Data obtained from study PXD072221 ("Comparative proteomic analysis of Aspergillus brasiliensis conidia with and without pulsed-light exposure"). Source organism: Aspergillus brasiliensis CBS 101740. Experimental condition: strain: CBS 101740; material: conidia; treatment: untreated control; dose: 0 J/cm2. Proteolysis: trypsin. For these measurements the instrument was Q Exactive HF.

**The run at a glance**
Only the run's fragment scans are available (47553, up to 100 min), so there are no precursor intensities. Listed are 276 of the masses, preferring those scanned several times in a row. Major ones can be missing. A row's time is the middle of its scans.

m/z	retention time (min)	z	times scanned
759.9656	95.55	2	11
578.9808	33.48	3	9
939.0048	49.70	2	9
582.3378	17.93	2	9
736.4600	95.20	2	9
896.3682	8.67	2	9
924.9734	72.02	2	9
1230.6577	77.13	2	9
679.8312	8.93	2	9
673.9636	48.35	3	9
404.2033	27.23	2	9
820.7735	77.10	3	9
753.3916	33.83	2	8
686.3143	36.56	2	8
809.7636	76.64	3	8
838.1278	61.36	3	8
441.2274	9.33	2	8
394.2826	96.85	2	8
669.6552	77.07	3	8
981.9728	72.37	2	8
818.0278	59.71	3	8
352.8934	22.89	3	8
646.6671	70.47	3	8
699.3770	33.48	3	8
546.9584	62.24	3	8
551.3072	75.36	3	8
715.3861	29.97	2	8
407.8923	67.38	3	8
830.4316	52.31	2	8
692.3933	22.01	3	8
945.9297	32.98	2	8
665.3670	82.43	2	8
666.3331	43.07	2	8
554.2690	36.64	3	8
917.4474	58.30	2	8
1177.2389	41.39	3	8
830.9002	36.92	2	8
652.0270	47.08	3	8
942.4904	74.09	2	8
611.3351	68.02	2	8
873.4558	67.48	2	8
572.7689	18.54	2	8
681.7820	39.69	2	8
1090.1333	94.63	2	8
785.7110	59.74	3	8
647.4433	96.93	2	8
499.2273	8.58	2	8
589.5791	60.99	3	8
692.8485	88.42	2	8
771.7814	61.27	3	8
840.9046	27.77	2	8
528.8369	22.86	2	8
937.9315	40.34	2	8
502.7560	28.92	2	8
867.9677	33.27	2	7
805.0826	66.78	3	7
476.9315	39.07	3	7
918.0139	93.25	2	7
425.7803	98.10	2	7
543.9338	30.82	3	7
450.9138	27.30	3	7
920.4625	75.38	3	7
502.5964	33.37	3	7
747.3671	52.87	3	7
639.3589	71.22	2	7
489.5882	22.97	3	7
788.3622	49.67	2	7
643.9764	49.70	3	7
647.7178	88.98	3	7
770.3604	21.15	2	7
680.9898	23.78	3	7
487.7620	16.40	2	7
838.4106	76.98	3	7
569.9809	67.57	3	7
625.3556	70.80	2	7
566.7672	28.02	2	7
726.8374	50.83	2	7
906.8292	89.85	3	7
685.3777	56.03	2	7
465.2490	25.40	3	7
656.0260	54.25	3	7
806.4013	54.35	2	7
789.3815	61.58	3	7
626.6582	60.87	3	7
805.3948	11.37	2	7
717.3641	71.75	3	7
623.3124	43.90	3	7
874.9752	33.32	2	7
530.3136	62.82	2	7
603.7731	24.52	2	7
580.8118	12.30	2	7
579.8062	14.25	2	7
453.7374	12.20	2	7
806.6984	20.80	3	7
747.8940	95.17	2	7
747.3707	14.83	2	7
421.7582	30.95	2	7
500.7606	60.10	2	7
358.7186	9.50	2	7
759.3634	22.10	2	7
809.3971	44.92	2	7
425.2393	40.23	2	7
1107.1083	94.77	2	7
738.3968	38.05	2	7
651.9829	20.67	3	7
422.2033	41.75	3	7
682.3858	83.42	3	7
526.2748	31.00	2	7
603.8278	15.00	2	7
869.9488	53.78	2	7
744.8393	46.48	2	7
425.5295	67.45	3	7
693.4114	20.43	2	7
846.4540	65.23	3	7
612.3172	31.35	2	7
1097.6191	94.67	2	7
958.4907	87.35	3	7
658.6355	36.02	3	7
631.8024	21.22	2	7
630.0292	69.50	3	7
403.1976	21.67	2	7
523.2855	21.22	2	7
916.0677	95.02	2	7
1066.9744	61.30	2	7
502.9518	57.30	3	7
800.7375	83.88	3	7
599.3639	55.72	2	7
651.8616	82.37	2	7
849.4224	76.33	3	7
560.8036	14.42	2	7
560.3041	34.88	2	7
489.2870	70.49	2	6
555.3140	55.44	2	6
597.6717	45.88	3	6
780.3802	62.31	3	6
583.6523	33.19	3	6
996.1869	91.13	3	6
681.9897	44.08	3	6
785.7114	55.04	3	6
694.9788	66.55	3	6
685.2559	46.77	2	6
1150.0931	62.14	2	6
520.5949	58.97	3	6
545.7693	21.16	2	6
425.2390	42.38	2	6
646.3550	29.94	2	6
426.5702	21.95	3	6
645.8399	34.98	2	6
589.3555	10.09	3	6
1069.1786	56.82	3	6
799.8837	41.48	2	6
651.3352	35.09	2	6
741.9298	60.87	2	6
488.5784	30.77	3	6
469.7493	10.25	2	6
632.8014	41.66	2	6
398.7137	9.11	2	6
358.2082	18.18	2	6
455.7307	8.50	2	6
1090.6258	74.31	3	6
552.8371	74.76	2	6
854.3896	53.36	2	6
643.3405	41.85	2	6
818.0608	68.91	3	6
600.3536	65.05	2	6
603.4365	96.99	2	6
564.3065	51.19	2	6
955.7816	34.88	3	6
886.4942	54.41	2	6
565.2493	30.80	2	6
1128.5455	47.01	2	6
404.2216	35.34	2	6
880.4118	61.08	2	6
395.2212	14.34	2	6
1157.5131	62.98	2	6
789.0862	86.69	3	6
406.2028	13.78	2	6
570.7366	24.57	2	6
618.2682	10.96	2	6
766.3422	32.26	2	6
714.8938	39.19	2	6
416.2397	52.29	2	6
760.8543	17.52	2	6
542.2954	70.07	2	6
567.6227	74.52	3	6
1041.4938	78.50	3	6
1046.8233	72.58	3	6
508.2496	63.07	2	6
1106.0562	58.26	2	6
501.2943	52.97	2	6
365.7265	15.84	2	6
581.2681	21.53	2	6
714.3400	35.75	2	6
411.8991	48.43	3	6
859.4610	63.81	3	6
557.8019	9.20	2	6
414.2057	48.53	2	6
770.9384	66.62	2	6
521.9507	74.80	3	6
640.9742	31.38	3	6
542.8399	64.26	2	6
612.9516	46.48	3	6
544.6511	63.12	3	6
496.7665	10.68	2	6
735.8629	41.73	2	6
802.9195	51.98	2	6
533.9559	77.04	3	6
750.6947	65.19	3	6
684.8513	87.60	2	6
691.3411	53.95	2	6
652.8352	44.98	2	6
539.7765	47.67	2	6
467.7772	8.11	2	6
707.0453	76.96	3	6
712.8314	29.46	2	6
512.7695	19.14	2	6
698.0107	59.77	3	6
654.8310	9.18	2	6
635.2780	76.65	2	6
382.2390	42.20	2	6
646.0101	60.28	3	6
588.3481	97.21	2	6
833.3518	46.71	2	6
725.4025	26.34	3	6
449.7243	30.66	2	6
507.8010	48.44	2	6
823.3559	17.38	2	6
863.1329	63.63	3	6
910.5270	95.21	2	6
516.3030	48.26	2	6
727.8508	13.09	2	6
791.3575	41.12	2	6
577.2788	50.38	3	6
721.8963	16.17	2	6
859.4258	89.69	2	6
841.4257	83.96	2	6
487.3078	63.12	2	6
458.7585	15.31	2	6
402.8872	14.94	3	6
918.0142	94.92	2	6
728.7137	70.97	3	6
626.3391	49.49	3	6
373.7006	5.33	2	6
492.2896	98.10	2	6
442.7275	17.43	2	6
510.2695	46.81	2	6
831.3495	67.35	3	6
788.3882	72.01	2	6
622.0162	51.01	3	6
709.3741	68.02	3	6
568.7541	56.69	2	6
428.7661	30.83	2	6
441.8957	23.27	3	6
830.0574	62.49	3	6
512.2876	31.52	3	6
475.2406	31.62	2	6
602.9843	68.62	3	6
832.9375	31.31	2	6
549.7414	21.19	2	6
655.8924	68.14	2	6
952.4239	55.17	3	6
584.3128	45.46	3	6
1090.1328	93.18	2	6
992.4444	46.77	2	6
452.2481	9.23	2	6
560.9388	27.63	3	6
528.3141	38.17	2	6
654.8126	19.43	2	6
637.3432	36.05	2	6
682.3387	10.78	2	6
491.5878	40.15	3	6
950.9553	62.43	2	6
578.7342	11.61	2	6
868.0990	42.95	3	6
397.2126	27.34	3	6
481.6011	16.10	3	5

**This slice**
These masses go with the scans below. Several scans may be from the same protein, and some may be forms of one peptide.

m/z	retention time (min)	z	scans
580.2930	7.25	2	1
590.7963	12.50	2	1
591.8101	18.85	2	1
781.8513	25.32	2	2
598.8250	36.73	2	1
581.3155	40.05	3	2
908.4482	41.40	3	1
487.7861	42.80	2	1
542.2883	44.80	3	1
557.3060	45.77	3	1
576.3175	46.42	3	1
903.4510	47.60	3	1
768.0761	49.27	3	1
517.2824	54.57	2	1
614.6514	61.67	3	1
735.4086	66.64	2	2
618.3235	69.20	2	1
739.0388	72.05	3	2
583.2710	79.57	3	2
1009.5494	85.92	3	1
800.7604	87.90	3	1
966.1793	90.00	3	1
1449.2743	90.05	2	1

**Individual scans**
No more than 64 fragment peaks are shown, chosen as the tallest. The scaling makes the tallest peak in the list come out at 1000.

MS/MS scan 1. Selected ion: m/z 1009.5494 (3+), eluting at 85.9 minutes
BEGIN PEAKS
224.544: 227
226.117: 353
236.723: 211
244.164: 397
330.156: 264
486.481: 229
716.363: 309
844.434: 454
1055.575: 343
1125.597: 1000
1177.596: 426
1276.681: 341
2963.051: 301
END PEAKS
Top candidate: KALDSLSEPLAPQVAEVVNSEFETLLPK at M+2
Probability: 60%
Protein: Uncharacterized protein (ASPBRDRAFT_147034, A0A1L9UST2), if the peptide is right
Peak identities:
BEGIN PEAKS
224.544: 227 [?]
226.117: 353 [int(PQ)]
236.723: 211 [?]
244.164: 397 [y2]
330.156: 264 [?]
486.481: 229 [?]
716.363: 309 [?]
844.434: 454 [b8]
1055.575: 343 [?]
1125.597: 1000 [b11]
1177.596: 426 [y10]
1276.681: 341 [y11]
2963.051: 301 [?]
END PEAKS

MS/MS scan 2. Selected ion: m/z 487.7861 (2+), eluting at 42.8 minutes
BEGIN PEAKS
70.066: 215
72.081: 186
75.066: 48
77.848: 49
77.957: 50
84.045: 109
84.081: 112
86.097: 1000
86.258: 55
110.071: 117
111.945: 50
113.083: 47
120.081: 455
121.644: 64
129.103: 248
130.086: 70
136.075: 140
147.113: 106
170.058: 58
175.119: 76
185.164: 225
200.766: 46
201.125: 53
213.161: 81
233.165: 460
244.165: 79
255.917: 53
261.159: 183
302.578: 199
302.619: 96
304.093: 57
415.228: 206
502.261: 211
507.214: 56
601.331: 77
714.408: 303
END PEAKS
Top candidate: FILVSPNGK
Probability: 99%
Protein: Phosphatidate phosphatase APP1 catalytic domain-containing protein (ASPBRDRAFT_56468, A0A1L9UGA2)
Peak identities:
BEGIN PEAKS
70.066: 215 [Imm-P]
72.081: 186 [Imm-V]
75.066: 48 [?]
77.848: 49 [?]
77.957: 50 [?]
84.045: 109 [?]
84.081: 112 [Imm-K-NH3]
86.097: 1000 [Imm-L/I]
86.258: 55 [?]
110.071: 117 [?]
111.945: 50 [?]
113.083: 47 [?]
120.081: 455 [Imm-F]
121.644: 64 [?]
129.103: 248 [y1-H2O]
130.086: 70 [y1-NH3]
136.075: 140 [?]
147.113: 106 [y1]
170.058: 58 [?]
175.119: 76 [?]
185.164: 225 [int(LV-CO)]
200.766: 46 [?]
201.125: 53 [?]
213.161: 81 [int(LV)]
233.165: 460 [a2]
244.165: 79 [?]
255.917: 53 [?]
261.159: 183 [b2]
302.578: 199 [?]
302.619: 96 [?]
304.093: 57 [?]
415.228: 206 [y4]
502.261: 211 [y5]
507.214: 56 [?]
601.331: 77 [y6]
714.408: 303 [y7]
END PEAKS

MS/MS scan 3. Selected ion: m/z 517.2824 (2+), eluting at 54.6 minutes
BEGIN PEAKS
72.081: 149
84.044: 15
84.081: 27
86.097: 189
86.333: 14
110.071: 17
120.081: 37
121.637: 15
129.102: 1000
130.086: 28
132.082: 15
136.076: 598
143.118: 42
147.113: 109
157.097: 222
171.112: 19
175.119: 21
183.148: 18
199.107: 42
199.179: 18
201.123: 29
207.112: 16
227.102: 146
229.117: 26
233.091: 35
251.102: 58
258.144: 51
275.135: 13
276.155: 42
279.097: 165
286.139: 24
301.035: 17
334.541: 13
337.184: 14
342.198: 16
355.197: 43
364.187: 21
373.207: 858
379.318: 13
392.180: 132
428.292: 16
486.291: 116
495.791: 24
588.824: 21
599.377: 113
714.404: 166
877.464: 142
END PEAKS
Top candidate: GVYDLLPEK
Probability: 99%
Protein: Catalase core domain-containing protein (ASPBRDRAFT_208500, A0A1L9UDN4)
Peak identities:
BEGIN PEAKS
72.081: 149 [Imm-V]
84.044: 15 [Imm-E-H2O]
84.081: 27 [Imm-K-NH3]
86.097: 189 [Imm-L/I]
86.333: 14 [?]
110.071: 17 [?]
120.081: 37 [?]
121.637: 15 [?]
129.102: 1000 [a2]
130.086: 28 [y1-NH3]
132.082: 15 [?]
136.076: 598 [Imm-Y]
143.118: 42 [?]
147.113: 109 [y1]
157.097: 222 [b2]
171.112: 19 [?]
175.119: 21 [?]
183.148: 18 [?]
199.107: 42 [int(PE-CO)]
199.179: 18 [?]
201.123: 29 [int(DL-CO)]
207.112: 16 [?]
227.102: 146 [int(PE)]
229.117: 26 [int(DL)]
233.091: 35 [?]
251.102: 58 [int(YD-CO)]
258.144: 51 [y2-H2O]
275.135: 13 [?]
276.155: 42 [y2]
279.097: 165 [int(YD)]
286.139: 24 [?]
301.035: 17 [?]
334.541: 13 [?]
337.184: 14 [?]
342.198: 16 [?]
355.197: 43 [y3-H2O]
364.187: 21 [?]
373.207: 858 [y3]
379.318: 13 [?]
392.180: 132 [int(YDL)]
428.292: 16 [?]
486.291: 116 [y4]
495.791: 24 [?]
588.824: 21 [?]
599.377: 113 [y5]
714.404: 166 [y6]
877.464: 142 [y7]
END PEAKS

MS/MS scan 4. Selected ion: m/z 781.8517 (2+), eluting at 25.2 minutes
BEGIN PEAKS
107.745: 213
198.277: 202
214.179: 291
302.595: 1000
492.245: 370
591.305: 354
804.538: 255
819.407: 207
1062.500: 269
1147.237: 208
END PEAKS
Top candidate: GGAGEENEDLVTESR
Probability: 90%
Protein: RanBD1 domain-containing protein (ASPBRDRAFT_121589, A0A1L9UNM4)
Peak identities:
BEGIN PEAKS
107.745: 213 [?]
198.277: 202 [?]
214.179: 291 [?]
302.595: 1000 [?]
492.245: 370 [y4]
591.305: 354 [y5]
804.538: 255 [?]
819.407: 207 [y7]
1062.500: 269 [y9]
1147.237: 208 [?]
END PEAKS

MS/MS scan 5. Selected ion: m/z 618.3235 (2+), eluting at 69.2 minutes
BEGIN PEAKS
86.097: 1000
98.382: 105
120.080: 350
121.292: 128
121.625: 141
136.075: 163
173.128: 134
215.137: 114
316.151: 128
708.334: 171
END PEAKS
Top candidate: ISDVLAVMEMK
Probability: 55%
Protein: Uncharacterized protein (ASPBRDRAFT_147034, A0A1L9UST2), if the peptide is right
Peak identities:
BEGIN PEAKS
86.097: 1000 [Imm-L/I]
98.382: 105 [?]
120.080: 350 [?]
121.292: 128 [?]
121.625: 141 [?]
136.075: 163 [?]
173.128: 134 [a2]
215.137: 114 [?]
316.151: 128 [b3]
708.334: 171 [y6]
END PEAKS

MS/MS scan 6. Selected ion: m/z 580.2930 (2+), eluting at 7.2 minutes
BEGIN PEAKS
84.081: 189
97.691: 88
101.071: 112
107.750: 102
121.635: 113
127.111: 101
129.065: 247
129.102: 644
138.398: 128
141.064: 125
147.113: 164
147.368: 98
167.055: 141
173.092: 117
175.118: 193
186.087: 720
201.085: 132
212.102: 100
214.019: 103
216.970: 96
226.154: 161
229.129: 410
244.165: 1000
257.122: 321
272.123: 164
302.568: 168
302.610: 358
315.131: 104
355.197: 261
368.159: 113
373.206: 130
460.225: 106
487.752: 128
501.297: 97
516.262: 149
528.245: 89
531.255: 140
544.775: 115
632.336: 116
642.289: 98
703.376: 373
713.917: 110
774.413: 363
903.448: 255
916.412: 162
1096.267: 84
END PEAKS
Top candidate: AGGAEAAMKEPK
Probability: 99%
Protein: Catalase core domain-containing protein (ASPBRDRAFT_208500, A0A1L9UDN4)
Peak identities:
BEGIN PEAKS
84.081: 189 [Imm-K-NH3]
97.691: 88 [?]
101.071: 112 [a2]
107.750: 102 [?]
121.635: 113 [?]
127.111: 101 [?]
129.065: 247 [b2]
129.102: 644 [y1-H2O]
138.398: 128 [?]
141.064: 125 [?]
147.113: 164 [y1]
147.368: 98 [?]
167.055: 141 [?]
173.092: 117 [int(AE-CO)]
175.118: 193 [?]
186.087: 720 [b3]
201.085: 132 [int(AE)]
212.102: 100 [?]
214.019: 103 [?]
216.970: 96 [?]
226.154: 161 [y2-H2O]
229.129: 410 [a4]
244.165: 1000 [y2]
257.122: 321 [b4]
272.123: 164 [int(AEA)]
302.568: 168 [?]
302.610: 358 [?]
315.131: 104 [?]
355.197: 261 [y3-H2O]
368.159: 113 [b5-H2O]
373.206: 130 [y3]
460.225: 106 [?]
487.752: 128 [y9++]
501.297: 97 [y4]
516.262: 149 [y10++]
528.245: 89 [b7]
531.255: 140 [?]
544.775: 115 [y11++]
632.336: 116 [y5]
642.289: 98 [?]
703.376: 373 [y6]
713.917: 110 [?]
774.413: 363 [y7]
903.448: 255 [y8]
916.412: 162 [b10]
1096.267: 84 [?]
END PEAKS

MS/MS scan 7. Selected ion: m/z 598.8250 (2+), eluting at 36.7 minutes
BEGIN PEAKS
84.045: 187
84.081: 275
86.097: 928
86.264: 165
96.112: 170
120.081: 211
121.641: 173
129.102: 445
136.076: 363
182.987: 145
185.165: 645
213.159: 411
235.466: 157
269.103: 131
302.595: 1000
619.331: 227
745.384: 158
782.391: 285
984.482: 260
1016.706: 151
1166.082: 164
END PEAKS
Top candidate: VLTTYEETLK
Probability: 90%
Protein: Uncharacterized protein (ASPBRDRAFT_147034, A0A1L9UST2)
Peak identities:
BEGIN PEAKS
84.045: 187 [Imm-E-H2O]
84.081: 275 [Imm-K-NH3]
86.097: 928 [Imm-L/I]
86.264: 165 [?]
96.112: 170 [?]
120.081: 211 [?]
121.641: 173 [?]
129.102: 445 [y1-H2O]
136.076: 363 [Imm-Y]
182.987: 145 [?]
185.165: 645 [a2]
213.159: 411 [b2]
235.466: 157 [?]
269.103: 131 [?]
302.595: 1000 [?]
619.331: 227 [y5]
745.384: 158 [?]
782.391: 285 [y6]
984.482: 260 [y8]
1016.706: 151 [?]
1166.082: 164 [?]
END PEAKS

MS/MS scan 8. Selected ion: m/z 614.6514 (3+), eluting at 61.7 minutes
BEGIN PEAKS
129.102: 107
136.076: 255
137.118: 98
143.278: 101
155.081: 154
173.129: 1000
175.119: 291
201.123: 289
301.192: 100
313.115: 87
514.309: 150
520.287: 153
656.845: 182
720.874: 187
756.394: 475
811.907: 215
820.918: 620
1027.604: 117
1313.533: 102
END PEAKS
Top candidate: SIEAQC[Carbamidomethyl]LGFEVYLRR at M+1
Probability: 90%
Protein: Uncharacterized protein (ASPBRDRAFT_147034, A0A1L9UST2)
Peak identities:
BEGIN PEAKS
129.102: 107 [?]
136.076: 255 [Imm-Y]
137.118: 98 [?]
143.278: 101 [?]
155.081: 154 [?]
173.129: 1000 [a2]
175.119: 291 [y1]
201.123: 289 [b2]
301.192: 100 [?]
313.115: 87 [?]
514.309: 150 [?]
520.287: 153 [y8++]
656.845: 182 [y10++]
720.874: 187 [y11++]
756.394: 475 [y12++]
811.907: 215 [y13-H2O++]
820.918: 620 [y13++]
1027.604: 117 [?]
1313.533: 102 [?]
END PEAKS

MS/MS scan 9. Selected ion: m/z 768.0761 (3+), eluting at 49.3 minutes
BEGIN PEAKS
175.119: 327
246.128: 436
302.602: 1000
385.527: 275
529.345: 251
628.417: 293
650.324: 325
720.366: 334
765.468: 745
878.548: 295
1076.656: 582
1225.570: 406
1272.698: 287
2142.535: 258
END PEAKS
Top candidate: C[Carbamidomethyl]LTAAHAIDASNPTLHVQILR at M+1
Probability: 85%
Protein: Uncharacterized protein (ASPBRDRAFT_147034, A0A1L9UST2)
Peak identities:
BEGIN PEAKS
175.119: 327 [y1]
246.128: 436 [a2]
302.602: 1000 [?]
385.527: 275 [?]
529.345: 251 [y4]
628.417: 293 [y5]
650.324: 325 [?]
720.366: 334 [?]
765.468: 745 [y6]
878.548: 295 [y7]
1076.656: 582 [y9]
1225.570: 406 [b12]
1272.698: 287 [?]
2142.535: 258 [?]
END PEAKS

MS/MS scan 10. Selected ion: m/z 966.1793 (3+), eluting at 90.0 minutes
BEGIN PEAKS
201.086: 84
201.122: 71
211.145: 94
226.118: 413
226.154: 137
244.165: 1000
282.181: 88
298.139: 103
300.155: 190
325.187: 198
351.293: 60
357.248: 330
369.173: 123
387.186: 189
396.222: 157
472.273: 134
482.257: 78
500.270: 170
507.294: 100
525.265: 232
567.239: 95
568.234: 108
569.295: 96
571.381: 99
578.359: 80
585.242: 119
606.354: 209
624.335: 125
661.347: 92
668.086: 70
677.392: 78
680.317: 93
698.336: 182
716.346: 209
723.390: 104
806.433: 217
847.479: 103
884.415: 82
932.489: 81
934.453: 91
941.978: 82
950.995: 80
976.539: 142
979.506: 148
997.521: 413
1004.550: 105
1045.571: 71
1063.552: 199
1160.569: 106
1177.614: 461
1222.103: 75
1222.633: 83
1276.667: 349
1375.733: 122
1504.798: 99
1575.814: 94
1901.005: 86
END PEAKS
Top candidate: ALDSLSEPLAPQVAEVVNSEFETLLPK
Probability: 99%
Protein: Uncharacterized protein (ASPBRDRAFT_147034, A0A1L9UST2)
Peak identities:
BEGIN PEAKS
201.086: 84 [int(AE)]
201.122: 71 [int(SL)]
211.145: 94 [int(PL)]
226.118: 413 [int(PQ)]
226.154: 137 [y2-H2O]
244.165: 1000 [y2]
282.181: 88 [int(PLA)]
298.139: 103 [?]
300.155: 190 [b3]
325.187: 198 [int(PQV)]
351.293: 60 [?]
357.248: 330 [y3]
369.173: 123 [b4-H2O]
387.186: 189 [b4]
396.222: 157 [int(APQV)]
472.273: 134 [a5]
482.257: 78 [b5-H2O]
500.270: 170 [b5]
507.294: 100 [int(PLAPQ)]
525.265: 232 [int(PQVAE)]
567.239: 95 [?]
568.234: 108 [?]
569.295: 96 [b6-H2O]
571.381: 99 [y5]
578.359: 80 [?]
585.242: 119 [?]
606.354: 209 [?]
624.335: 125 [int(PQVAEV)]
661.347: 92 [?]
668.086: 70 [?]
677.392: 78 [?]
680.317: 93 [?]
698.336: 182 [b7-H2O]
716.346: 209 [b7]
723.390: 104 [?]
806.433: 217 [?]
847.479: 103 [y7]
884.415: 82 [?]
932.489: 81 [?]
934.453: 91 [?]
941.978: 82 [y17-NH3++]
950.995: 80 [?]
976.539: 142 [y8]
979.506: 148 [b10-H2O]
997.521: 413 [b10]
1004.550: 105 [?]
1045.571: 71 [y9-H2O]
1063.552: 199 [y9]
1160.569: 106 [y10-NH3]
1177.614: 461 [y10]
1222.103: 75 [?]
1222.633: 83 [b12]
1276.667: 349 [y11]
1375.733: 122 [y12]
1504.798: 99 [y13]
1575.814: 94 [y14]
1901.005: 86 [?]
END PEAKS

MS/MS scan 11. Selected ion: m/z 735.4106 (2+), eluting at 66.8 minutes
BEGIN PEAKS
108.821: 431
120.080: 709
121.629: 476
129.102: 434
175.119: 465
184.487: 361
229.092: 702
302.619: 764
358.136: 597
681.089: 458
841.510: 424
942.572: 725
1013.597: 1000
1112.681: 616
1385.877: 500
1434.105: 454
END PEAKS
Top candidate: NNEVATQALQLLR
Probability: 99%
Protein: Phosphatidate phosphatase APP1 catalytic domain-containing protein (ASPBRDRAFT_56468, A0A1L9UGA2)
Peak identities:
BEGIN PEAKS
108.821: 431 [?]
120.080: 709 [?]
121.629: 476 [?]
129.102: 434 [?]
175.119: 465 [y1]
184.487: 361 [?]
229.092: 702 [b2]
302.619: 764 [?]
358.136: 597 [b3]
681.089: 458 [?]
841.510: 424 [y7]
942.572: 725 [y8]
1013.597: 1000 [y9]
1112.681: 616 [y10]
1385.877: 500 [?]
1434.105: 454 [?]
END PEAKS

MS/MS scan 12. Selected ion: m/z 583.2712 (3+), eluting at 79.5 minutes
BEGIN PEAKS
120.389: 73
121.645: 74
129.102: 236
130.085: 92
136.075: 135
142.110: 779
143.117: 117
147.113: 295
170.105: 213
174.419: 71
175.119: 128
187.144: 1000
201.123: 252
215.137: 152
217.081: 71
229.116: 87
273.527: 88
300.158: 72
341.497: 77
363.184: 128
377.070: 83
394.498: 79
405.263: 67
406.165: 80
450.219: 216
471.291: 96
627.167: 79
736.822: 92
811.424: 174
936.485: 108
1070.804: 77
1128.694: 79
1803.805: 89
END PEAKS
Top candidate: IDAYEGKSRM[Oxidation]MSSEK
Probability: 55%
Other possibilities: IDAYEGKSRMM[Oxidation]SSEK 35%
The doubt is over which residue is modified.
Protein: BTB domain-containing protein (ASPBRDRAFT_71135, A0A1L9V1M1)
Peak identities, assuming the first:
BEGIN PEAKS
120.389: 73 [?]
121.645: 74 [?]
129.102: 236 [y1-H2O]
130.085: 92 [y1-NH3]
136.075: 135 [Imm-Y]
142.110: 779 [?]
143.117: 117 [?]
147.113: 295 [y1]
170.105: 213 [?]
174.419: 71 [?]
175.119: 128 [?]
187.144: 1000 [?]
201.123: 252 [a2]
215.137: 152 [?]
217.081: 71 [?]
229.116: 87 [b2]
273.527: 88 [?]
300.158: 72 [b3]
341.497: 77 [?]
363.184: 128 [y3]
377.070: 83 [?]
394.498: 79 [?]
405.263: 67 [?]
406.165: 80 [?]
450.219: 216 [y4]
471.291: 96 [?]
627.167: 79 [?]
736.822: 92 [b13++]
811.424: 174 [?]
936.485: 108 [?]
1070.804: 77 [?]
1128.694: 79 [?]
1803.805: 89 [?]
END PEAKS

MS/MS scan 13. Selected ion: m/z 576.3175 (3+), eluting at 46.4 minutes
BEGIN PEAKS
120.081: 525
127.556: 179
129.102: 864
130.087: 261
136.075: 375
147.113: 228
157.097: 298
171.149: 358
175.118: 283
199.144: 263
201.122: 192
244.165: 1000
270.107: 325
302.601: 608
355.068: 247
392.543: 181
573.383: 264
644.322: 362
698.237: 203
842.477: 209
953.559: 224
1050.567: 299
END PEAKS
Top candidate: KLIFAPGDIQPTSDPK
Probability: 90%
Protein: pyridoxal 5'-phosphate synthase (ASPBRDRAFT_50101, A0A1L9UZQ1)
Peak identities:
BEGIN PEAKS
120.081: 525 [Imm-F]
127.556: 179 [?]
129.102: 864 [y1-H2O]
130.087: 261 [y1-NH3]
136.075: 375 [?]
147.113: 228 [y1]
157.097: 298 [?]
171.149: 358 [?]
175.118: 283 [?]
199.144: 263 [?]
201.122: 192 [?]
244.165: 1000 [y2]
270.107: 325 [int(PGD)]
302.601: 608 [?]
355.068: 247 [?]
392.543: 181 [?]
573.383: 264 [b5]
644.322: 362 [y6]
698.237: 203 [?]
842.477: 209 [b8]
953.559: 224 [?]
1050.567: 299 [?]
END PEAKS

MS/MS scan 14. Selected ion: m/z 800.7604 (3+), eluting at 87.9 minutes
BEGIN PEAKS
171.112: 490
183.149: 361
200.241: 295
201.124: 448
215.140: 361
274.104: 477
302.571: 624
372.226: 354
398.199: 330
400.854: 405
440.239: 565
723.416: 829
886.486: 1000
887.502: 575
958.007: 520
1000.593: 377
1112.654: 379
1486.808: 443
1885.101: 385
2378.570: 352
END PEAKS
Top candidate: VASDLSVIESSAELLYGLIHQR
Probability: 90%
Protein: Casein kinase II subunit beta (ASPBRDRAFT_56054, A0A1L9UIF4)
Peak identities:
BEGIN PEAKS
171.112: 490 [b2]
183.149: 361 [?]
200.241: 295 [?]
201.124: 448 [int(LS)]
215.140: 361 [?]
274.104: 477 [int(ASD)]
302.571: 624 [?]
372.226: 354 [?]
398.199: 330 [?]
400.854: 405 [?]
440.239: 565 [y3]
723.416: 829 [y6]
886.486: 1000 [y7]
887.502: 575 [?]
958.007: 520 [y17++]
1000.593: 377 [?]
1112.654: 379 [y9]
1486.808: 443 [y13]
1885.101: 385 [?]
2378.570: 352 [?]
END PEAKS

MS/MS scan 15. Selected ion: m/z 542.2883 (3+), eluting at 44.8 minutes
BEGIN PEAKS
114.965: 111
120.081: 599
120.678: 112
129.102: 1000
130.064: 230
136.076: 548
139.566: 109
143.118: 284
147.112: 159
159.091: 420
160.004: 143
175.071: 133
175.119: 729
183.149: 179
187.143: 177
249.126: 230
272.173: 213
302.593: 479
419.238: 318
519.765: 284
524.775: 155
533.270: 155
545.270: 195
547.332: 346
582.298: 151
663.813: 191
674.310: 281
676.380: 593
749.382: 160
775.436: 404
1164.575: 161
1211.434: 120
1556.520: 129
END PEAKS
Top candidate: KAVYDSWVEKFPR
Probability: 99%
Protein: Uncharacterized protein (ASPBRDRAFT_147034, A0A1L9UST2)
Peak identities:
BEGIN PEAKS
114.965: 111 [?]
120.081: 599 [Imm-F]
120.678: 112 [?]
129.102: 1000 [?]
130.064: 230 [?]
136.076: 548 [Imm-Y]
139.566: 109 [?]
143.118: 284 [?]
147.112: 159 [?]
159.091: 420 [Imm-W]
160.004: 143 [?]
175.071: 133 [?]
175.119: 729 [y1]
183.149: 179 [?]
187.143: 177 [?]
249.126: 230 [?]
272.173: 213 [y2]
302.593: 479 [?]
419.238: 318 [y3]
519.765: 284 [?]
524.775: 155 [y8++]
533.270: 155 [?]
545.270: 195 [?]
547.332: 346 [y4]
582.298: 151 [y9++]
663.813: 191 [?]
674.310: 281 [?]
676.380: 593 [y5]
749.382: 160 [?]
775.436: 404 [y6]
1164.575: 161 [?]
1211.434: 120 [?]
1556.520: 129 [?]
END PEAKS

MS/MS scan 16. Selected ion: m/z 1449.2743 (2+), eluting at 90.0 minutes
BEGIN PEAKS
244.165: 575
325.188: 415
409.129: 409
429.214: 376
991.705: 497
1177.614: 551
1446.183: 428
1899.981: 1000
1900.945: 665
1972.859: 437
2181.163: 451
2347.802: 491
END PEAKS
Top candidate: ALDSLSEPLAPQVAEVVNSEFETLLPK at M+1
Probability: 60%
Protein: Uncharacterized protein (ASPBRDRAFT_147034, A0A1L9UST2), if the peptide is right
Peak identities:
BEGIN PEAKS
244.165: 575 [y2]
325.188: 415 [int(PQV)]
409.129: 409 [?]
429.214: 376 [?]
991.705: 497 [?]
1177.614: 551 [y10]
1446.183: 428 [?]
1899.981: 1000 [y17]
1900.945: 665 [?]
1972.859: 437 [?]
2181.163: 451 [y20]
2347.802: 491 [?]
END PEAKS

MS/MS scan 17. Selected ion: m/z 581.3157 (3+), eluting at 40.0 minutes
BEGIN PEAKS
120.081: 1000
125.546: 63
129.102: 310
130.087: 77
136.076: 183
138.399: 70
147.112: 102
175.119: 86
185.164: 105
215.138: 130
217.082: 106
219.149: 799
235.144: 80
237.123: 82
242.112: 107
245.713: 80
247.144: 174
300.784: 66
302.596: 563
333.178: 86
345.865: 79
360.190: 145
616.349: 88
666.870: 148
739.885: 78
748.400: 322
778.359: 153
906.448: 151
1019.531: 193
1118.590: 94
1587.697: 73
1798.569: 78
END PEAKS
Top candidate: FVYTLVLKDSDKADK
Probability: 99%
Protein: Ribosomal protein L38e (ASPBRDRAFT_107672, A0A1L9UI33)
Peak identities:
BEGIN PEAKS
120.081: 1000 [Imm-F]
125.546: 63 [?]
129.102: 310 [y1-H2O]
130.087: 77 [y1-NH3]
136.076: 183 [Imm-Y]
138.399: 70 [?]
147.112: 102 [y1]
175.119: 86 [?]
185.164: 105 [?]
215.138: 130 [int(TL)]
217.082: 106 [?]
219.149: 799 [a2]
235.144: 80 [?]
237.123: 82 [?]
242.112: 107 [?]
245.713: 80 [?]
247.144: 174 [b2]
300.784: 66 [?]
302.596: 563 [?]
333.178: 86 [y3]
345.865: 79 [?]
360.190: 145 [?]
616.349: 88 [y11++]
666.870: 148 [y12++]
739.885: 78 [y13-NH3++]
748.400: 322 [y13++]
778.359: 153 [y7]
906.448: 151 [y8]
1019.531: 193 [y9]
1118.590: 94 [y10]
1587.697: 73 [?]
1798.569: 78 [?]
END PEAKS

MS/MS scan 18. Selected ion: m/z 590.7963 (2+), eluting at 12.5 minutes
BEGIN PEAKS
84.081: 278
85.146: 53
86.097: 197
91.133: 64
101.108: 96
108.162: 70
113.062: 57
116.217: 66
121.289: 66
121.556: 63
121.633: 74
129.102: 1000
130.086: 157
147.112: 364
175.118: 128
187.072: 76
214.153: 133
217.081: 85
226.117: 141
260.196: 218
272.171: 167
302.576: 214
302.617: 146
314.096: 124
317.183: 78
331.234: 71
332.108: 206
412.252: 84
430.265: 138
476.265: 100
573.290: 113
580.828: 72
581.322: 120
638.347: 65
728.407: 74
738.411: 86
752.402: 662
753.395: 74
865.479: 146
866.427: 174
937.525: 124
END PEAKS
Top candidate: ADKNYEEAIK
Probability: 90%
Protein: Uncharacterized protein (ASPBRDRAFT_147034, A0A1L9UST2)
Peak identities:
BEGIN PEAKS
84.081: 278 [Imm-K-NH3]
85.146: 53 [?]
86.097: 197 [Imm-L/I]
91.133: 64 [?]
101.108: 96 [Imm-K]
108.162: 70 [?]
113.062: 57 [?]
116.217: 66 [?]
121.289: 66 [?]
121.556: 63 [?]
121.633: 74 [?]
129.102: 1000 [y1-H2O]
130.086: 157 [y1-NH3]
147.112: 364 [y1]
175.118: 128 [?]
187.072: 76 [b2]
214.153: 133 [?]
217.081: 85 [?]
226.117: 141 [?]
260.196: 218 [y2]
272.171: 167 [?]
302.576: 214 [?]
302.617: 146 [?]
314.096: 124 [?]
317.183: 78 [?]
331.234: 71 [y3]
332.108: 206 [?]
412.252: 84 [?]
430.265: 138 [?]
476.265: 100 [?]
573.290: 113 [?]
580.828: 72 [?]
581.322: 120 [?]
638.347: 65 [?]
728.407: 74 [?]
738.411: 86 [?]
752.402: 662 [?]
753.395: 74 [?]
865.479: 146 [?]
866.427: 174 [y7]
937.525: 124 [?]
END PEAKS

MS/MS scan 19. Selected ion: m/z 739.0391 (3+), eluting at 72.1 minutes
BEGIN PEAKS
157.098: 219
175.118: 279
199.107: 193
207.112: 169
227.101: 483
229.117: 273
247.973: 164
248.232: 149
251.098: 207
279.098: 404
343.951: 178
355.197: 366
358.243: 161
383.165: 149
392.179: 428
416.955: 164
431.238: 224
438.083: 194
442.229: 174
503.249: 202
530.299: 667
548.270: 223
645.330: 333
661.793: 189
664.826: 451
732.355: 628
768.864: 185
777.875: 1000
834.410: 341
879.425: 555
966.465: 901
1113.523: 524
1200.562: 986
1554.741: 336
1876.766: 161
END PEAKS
Top candidate: GVYDLLPEKSFSFSDVQQR
Probability: 99%
Protein: Catalase core domain-containing protein (ASPBRDRAFT_208500, A0A1L9UDN4)
Peak identities:
BEGIN PEAKS
157.098: 219 [b2]
175.118: 279 [y1]
199.107: 193 [int(PE-CO)]
207.112: 169 [?]
227.101: 483 [int(PE)]
229.117: 273 [int(DL)]
247.973: 164 [?]
248.232: 149 [?]
251.098: 207 [?]
279.098: 404 [int(YD)]
343.951: 178 [?]
355.197: 366 [int(PEK)]
358.243: 161 [?]
383.165: 149 [?]
392.179: 428 [int(YDL)]
416.955: 164 [?]
431.238: 224 [y3]
438.083: 194 [?]
442.229: 174 [int(PEKS)]
503.249: 202 [?]
530.299: 667 [y4]
548.270: 223 [b5]
645.330: 333 [y5]
661.793: 189 [?]
664.826: 451 [y11++]
732.355: 628 [y6]
768.864: 185 [y13-H2O++]
777.875: 1000 [y13++]
834.410: 341 [y14++]
879.425: 555 [y7]
966.465: 901 [y8]
1113.523: 524 [y9]
1200.562: 986 [y10]
1554.741: 336 [y13]
1876.766: 161 [?]
END PEAKS

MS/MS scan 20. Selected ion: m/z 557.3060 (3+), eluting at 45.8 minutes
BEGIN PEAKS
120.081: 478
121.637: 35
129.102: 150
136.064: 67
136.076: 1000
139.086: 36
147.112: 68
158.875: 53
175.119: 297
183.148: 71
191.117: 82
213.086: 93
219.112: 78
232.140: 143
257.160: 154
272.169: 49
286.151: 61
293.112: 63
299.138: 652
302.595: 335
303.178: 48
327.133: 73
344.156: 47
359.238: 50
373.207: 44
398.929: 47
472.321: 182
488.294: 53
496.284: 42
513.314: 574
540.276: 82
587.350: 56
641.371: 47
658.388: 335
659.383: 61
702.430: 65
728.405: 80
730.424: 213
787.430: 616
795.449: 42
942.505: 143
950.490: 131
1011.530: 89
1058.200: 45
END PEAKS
Top candidate: FALRIEPDSQPIQR
Probability: 99%
Protein: Uncharacterized protein (ASPBRDRAFT_147034, A0A1L9UST2)
Peak identities:
BEGIN PEAKS
120.081: 478 [Imm-F]
121.637: 35 [?]
129.102: 150 [?]
136.064: 67 [?]
136.076: 1000 [?]
139.086: 36 [?]
147.112: 68 [?]
158.875: 53 [?]
175.119: 297 [y1]
183.148: 71 [?]
191.117: 82 [a2]
213.086: 93 [?]
219.112: 78 [b2]
232.140: 143 [?]
257.160: 154 [y4++]
272.169: 49 [?]
286.151: 61 [y2-NH3]
293.112: 63 [?]
299.138: 652 [?]
302.595: 335 [?]
303.178: 48 [y2]
327.133: 73 [?]
344.156: 47 [?]
359.238: 50 [?]
373.207: 44 [?]
398.929: 47 [?]
472.321: 182 [?]
488.294: 53 [b4]
496.284: 42 [y4-NH3]
513.314: 574 [y4]
540.276: 82 [?]
587.350: 56 [?]
641.371: 47 [y5]
658.388: 335 [?]
659.383: 61 [?]
702.430: 65 [a6]
728.405: 80 [y6]
730.424: 213 [b6]
787.430: 616 [?]
795.449: 42 [?]
942.505: 143 [b8]
950.490: 131 [?]
1011.530: 89 [b9-H2O]
1058.200: 45 [?]
END PEAKS
Another precursor seems to contribute: YYEADLALR, 2+, precursor 557.28. Ions: b2 327.133, y3 359.238, y4 472.321, y5 587.350, y6 658.388, y7 787.430, y8 950.490

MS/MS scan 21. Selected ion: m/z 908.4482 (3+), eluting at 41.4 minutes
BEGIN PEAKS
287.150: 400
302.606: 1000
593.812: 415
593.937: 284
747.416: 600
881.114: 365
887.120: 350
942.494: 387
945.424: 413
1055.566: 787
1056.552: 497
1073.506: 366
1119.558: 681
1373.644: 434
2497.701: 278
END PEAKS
Top candidate: FRPC[Carbamidomethyl]APTDKLVGTC[Carbamidomethyl]PM[Oxidation]QPVYNVR at M+1
Probability: 60%
Protein: Catalase core domain-containing protein (ASPBRDRAFT_208500, A0A1L9UDN4), if the peptide is right
Peak identities:
BEGIN PEAKS
287.150: 400 [b2-NH3]
302.606: 1000 [?]
593.812: 415 [b10++]
593.937: 284 [?]
747.416: 600 [y6]
881.114: 365 [?]
887.120: 350 [?]
942.494: 387 [?]
945.424: 413 [b8]
1055.566: 787 [y9-CH4SO]
1056.552: 497 [?]
1073.506: 366 [b9]
1119.558: 681 [y9]
1373.644: 434 [?]
2497.701: 278 [?]
END PEAKS

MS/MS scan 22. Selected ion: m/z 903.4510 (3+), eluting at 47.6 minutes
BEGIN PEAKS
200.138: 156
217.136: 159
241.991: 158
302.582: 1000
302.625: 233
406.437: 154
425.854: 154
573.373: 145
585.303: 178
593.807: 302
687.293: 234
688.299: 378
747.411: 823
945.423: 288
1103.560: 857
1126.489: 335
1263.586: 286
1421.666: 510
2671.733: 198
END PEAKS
Top candidate: FRPC[Carbamidomethyl]APTDKLVGTC[Carbamidomethyl]PMQPVYNVR at M+2
Probability: 90%
Protein: Catalase core domain-containing protein (ASPBRDRAFT_208500, A0A1L9UDN4)
Peak identities:
BEGIN PEAKS
200.138: 156 [?]
217.136: 159 [?]
241.991: 158 [?]
302.582: 1000 [?]
302.625: 233 [?]
406.437: 154 [?]
425.854: 154 [?]
573.373: 145 [?]
585.303: 178 [?]
593.807: 302 [b10++]
687.293: 234 [?]
688.299: 378 [?]
747.411: 823 [y6]
945.423: 288 [b8]
1103.560: 857 [y9]
1126.489: 335 [?]
1263.586: 286 [y10]
1421.666: 510 [y12]
2671.733: 198 [?]
END PEAKS

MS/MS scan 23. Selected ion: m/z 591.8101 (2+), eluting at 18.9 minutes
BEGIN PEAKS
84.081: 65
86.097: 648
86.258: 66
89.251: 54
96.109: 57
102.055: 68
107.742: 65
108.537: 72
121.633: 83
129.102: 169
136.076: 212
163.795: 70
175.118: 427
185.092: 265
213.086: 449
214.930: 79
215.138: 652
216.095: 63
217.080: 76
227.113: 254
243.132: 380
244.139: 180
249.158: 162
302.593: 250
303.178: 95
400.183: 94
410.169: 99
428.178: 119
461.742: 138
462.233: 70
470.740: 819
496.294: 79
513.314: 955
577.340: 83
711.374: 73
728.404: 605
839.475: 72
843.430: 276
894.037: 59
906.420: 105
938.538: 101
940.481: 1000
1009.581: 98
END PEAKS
Against scan 20, this peptide measures about 487.29 Da lighter. The peaks in common include that scan's y1, y2, y4 and y6. Moved by the same mass: scan 20's b6 to 243.132 (b2 here).
Top candidate: IEPDSQPIQR
Probability: 99%
Protein: Uncharacterized protein (ASPBRDRAFT_147034, A0A1L9UST2)
Peak identities:
BEGIN PEAKS
84.081: 65 [?]
86.097: 648 [Imm-L/I]
86.258: 66 [?]
89.251: 54 [?]
96.109: 57 [?]
102.055: 68 [Imm-E]
107.742: 65 [?]
108.537: 72 [?]
121.633: 83 [?]
129.102: 169 [?]
136.076: 212 [?]
163.795: 70 [?]
175.118: 427 [y1]
185.092: 265 [int(PD-CO)]
213.086: 449 [int(PD)]
214.930: 79 [?]
215.138: 652 [a2]
216.095: 63 [?]
217.080: 76 [?]
227.113: 254 [?]
243.132: 380 [b2]
244.139: 180 [?]
249.158: 162 [?]
302.593: 250 [?]
303.178: 95 [y2]
400.183: 94 [?]
410.169: 99 [?]
428.178: 119 [int(PDSQ)]
461.742: 138 [y8-H2O++]
462.233: 70 [y8-NH3++]
470.740: 819 [y8++]
496.294: 79 [?]
513.314: 955 [y4]
577.340: 83 [?]
711.374: 73 [y6-NH3]
728.404: 605 [y6]
839.475: 72 [?]
843.430: 276 [y7]
894.037: 59 [?]
906.420: 105 [?]
938.538: 101 [?]
940.481: 1000 [y8]
1009.581: 98 [?]
END PEAKS

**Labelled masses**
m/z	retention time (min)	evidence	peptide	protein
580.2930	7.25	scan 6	AGGAEAAMKEPK	Catalase core domain-containing protein (A0A1L9UDN4)
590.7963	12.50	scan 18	ADKNYEEAIK	Uncharacterized protein (A0A1L9UST2)
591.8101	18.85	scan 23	IEPDSQPIQR	Uncharacterized protein (A0A1L9UST2)
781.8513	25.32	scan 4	GGAGEENEDLVTESR	RanBD1 domain-containing protein (A0A1L9UNM4)
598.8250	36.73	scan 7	VLTTYEETLK	Uncharacterized protein (A0A1L9UST2)
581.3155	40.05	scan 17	FVYTLVLKDSDKADK	Ribosomal protein L38e (A0A1L9UI33)
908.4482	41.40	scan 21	FRPC[Carbamidomethyl]APTDKLVGTC[Carbamidomethyl]PM[Oxidation]QPVYNVR at M+1 (uncertain)	Catalase core domain-containing protein (A0A1L9UDN4), if the peptide is right
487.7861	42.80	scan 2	FILVSPNGK	Phosphatidate phosphatase APP1 catalytic domain-containing protein (A0A1L9UGA2)
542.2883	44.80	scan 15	KAVYDSWVEKFPR	Uncharacterized protein (A0A1L9UST2)
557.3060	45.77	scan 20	FALRIEPDSQPIQR	Uncharacterized protein (A0A1L9UST2)
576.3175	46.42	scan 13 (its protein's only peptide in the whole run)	KLIFAPGDIQPTSDPK	pyridoxal 5'-phosphate synthase (A0A1L9UZQ1) (rests on one peptide)
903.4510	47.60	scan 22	FRPC[Carbamidomethyl]APTDKLVGTC[Carbamidomethyl]PMQPVYNVR at M+2	Catalase core domain-containing protein (A0A1L9UDN4)
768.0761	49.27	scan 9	C[Carbamidomethyl]LTAAHAIDASNPTLHVQILR at M+1	Uncharacterized protein (A0A1L9UST2)
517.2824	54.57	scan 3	GVYDLLPEK	Catalase core domain-containing protein (A0A1L9UDN4)
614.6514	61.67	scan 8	SIEAQC[Carbamidomethyl]LGFEVYLRR at M+1	Uncharacterized protein (A0A1L9UST2)
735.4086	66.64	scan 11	NNEVATQALQLLR	Phosphatidate phosphatase APP1 catalytic domain-containing protein (A0A1L9UGA2)
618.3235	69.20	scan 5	ISDVLAVMEMK (uncertain)	Uncharacterized protein (A0A1L9UST2), if the peptide is right
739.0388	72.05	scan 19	GVYDLLPEKSFSFSDVQQR	Catalase core domain-containing protein (A0A1L9UDN4)
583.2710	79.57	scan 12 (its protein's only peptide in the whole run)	IDAYEGKSRM[Oxidation]MSSEK (site uncertain)	BTB domain-containing protein (A0A1L9V1M1) (rests on one peptide)
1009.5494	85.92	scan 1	KALDSLSEPLAPQVAEVVNSEFETLLPK at M+2 (uncertain)	Uncharacterized protein (A0A1L9UST2), if the peptide is right
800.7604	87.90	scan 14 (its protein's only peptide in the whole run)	VASDLSVIESSAELLYGLIHQR	Casein kinase II subunit beta (A0A1L9UIF4) (rests on one peptide)
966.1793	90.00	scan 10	ALDSLSEPLAPQVAEVVNSEFETLLPK	Uncharacterized protein (A0A1L9UST2)
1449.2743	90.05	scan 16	ALDSLSEPLAPQVAEVVNSEFETLLPK at M+1 (uncertain)	Uncharacterized protein (A0A1L9UST2), if the peptide is right

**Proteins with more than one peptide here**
- Scans 2 and 11: 2 peptides of Phosphatidate phosphatase APP1 catalytic domain-containing protein (ASPBRDRAFT_56468, A0A1L9UGA2). These scans cover residues 614-626 and 741-749 of its 783 residues.
- Scans 3, 6, 19 and 22: 4 peptides of Catalase core domain-containing protein (ASPBRDRAFT_208500, A0A1L9UDN4). These scans cover residues 512-565 of its 566 residues. Scan 21 may belong here too.
- Scans 7, 8, 9, 10, 15, 18, 20 and 23: 8 peptides of Uncharacterized protein (ASPBRDRAFT_147034, A0A1L9UST2). These scans cover residues 89-98, 102-115, 167-176, 276-288, 665-679, 688-708 and 712-738 of its 833 residues. Scans 1, 5 and 16 may belong here too.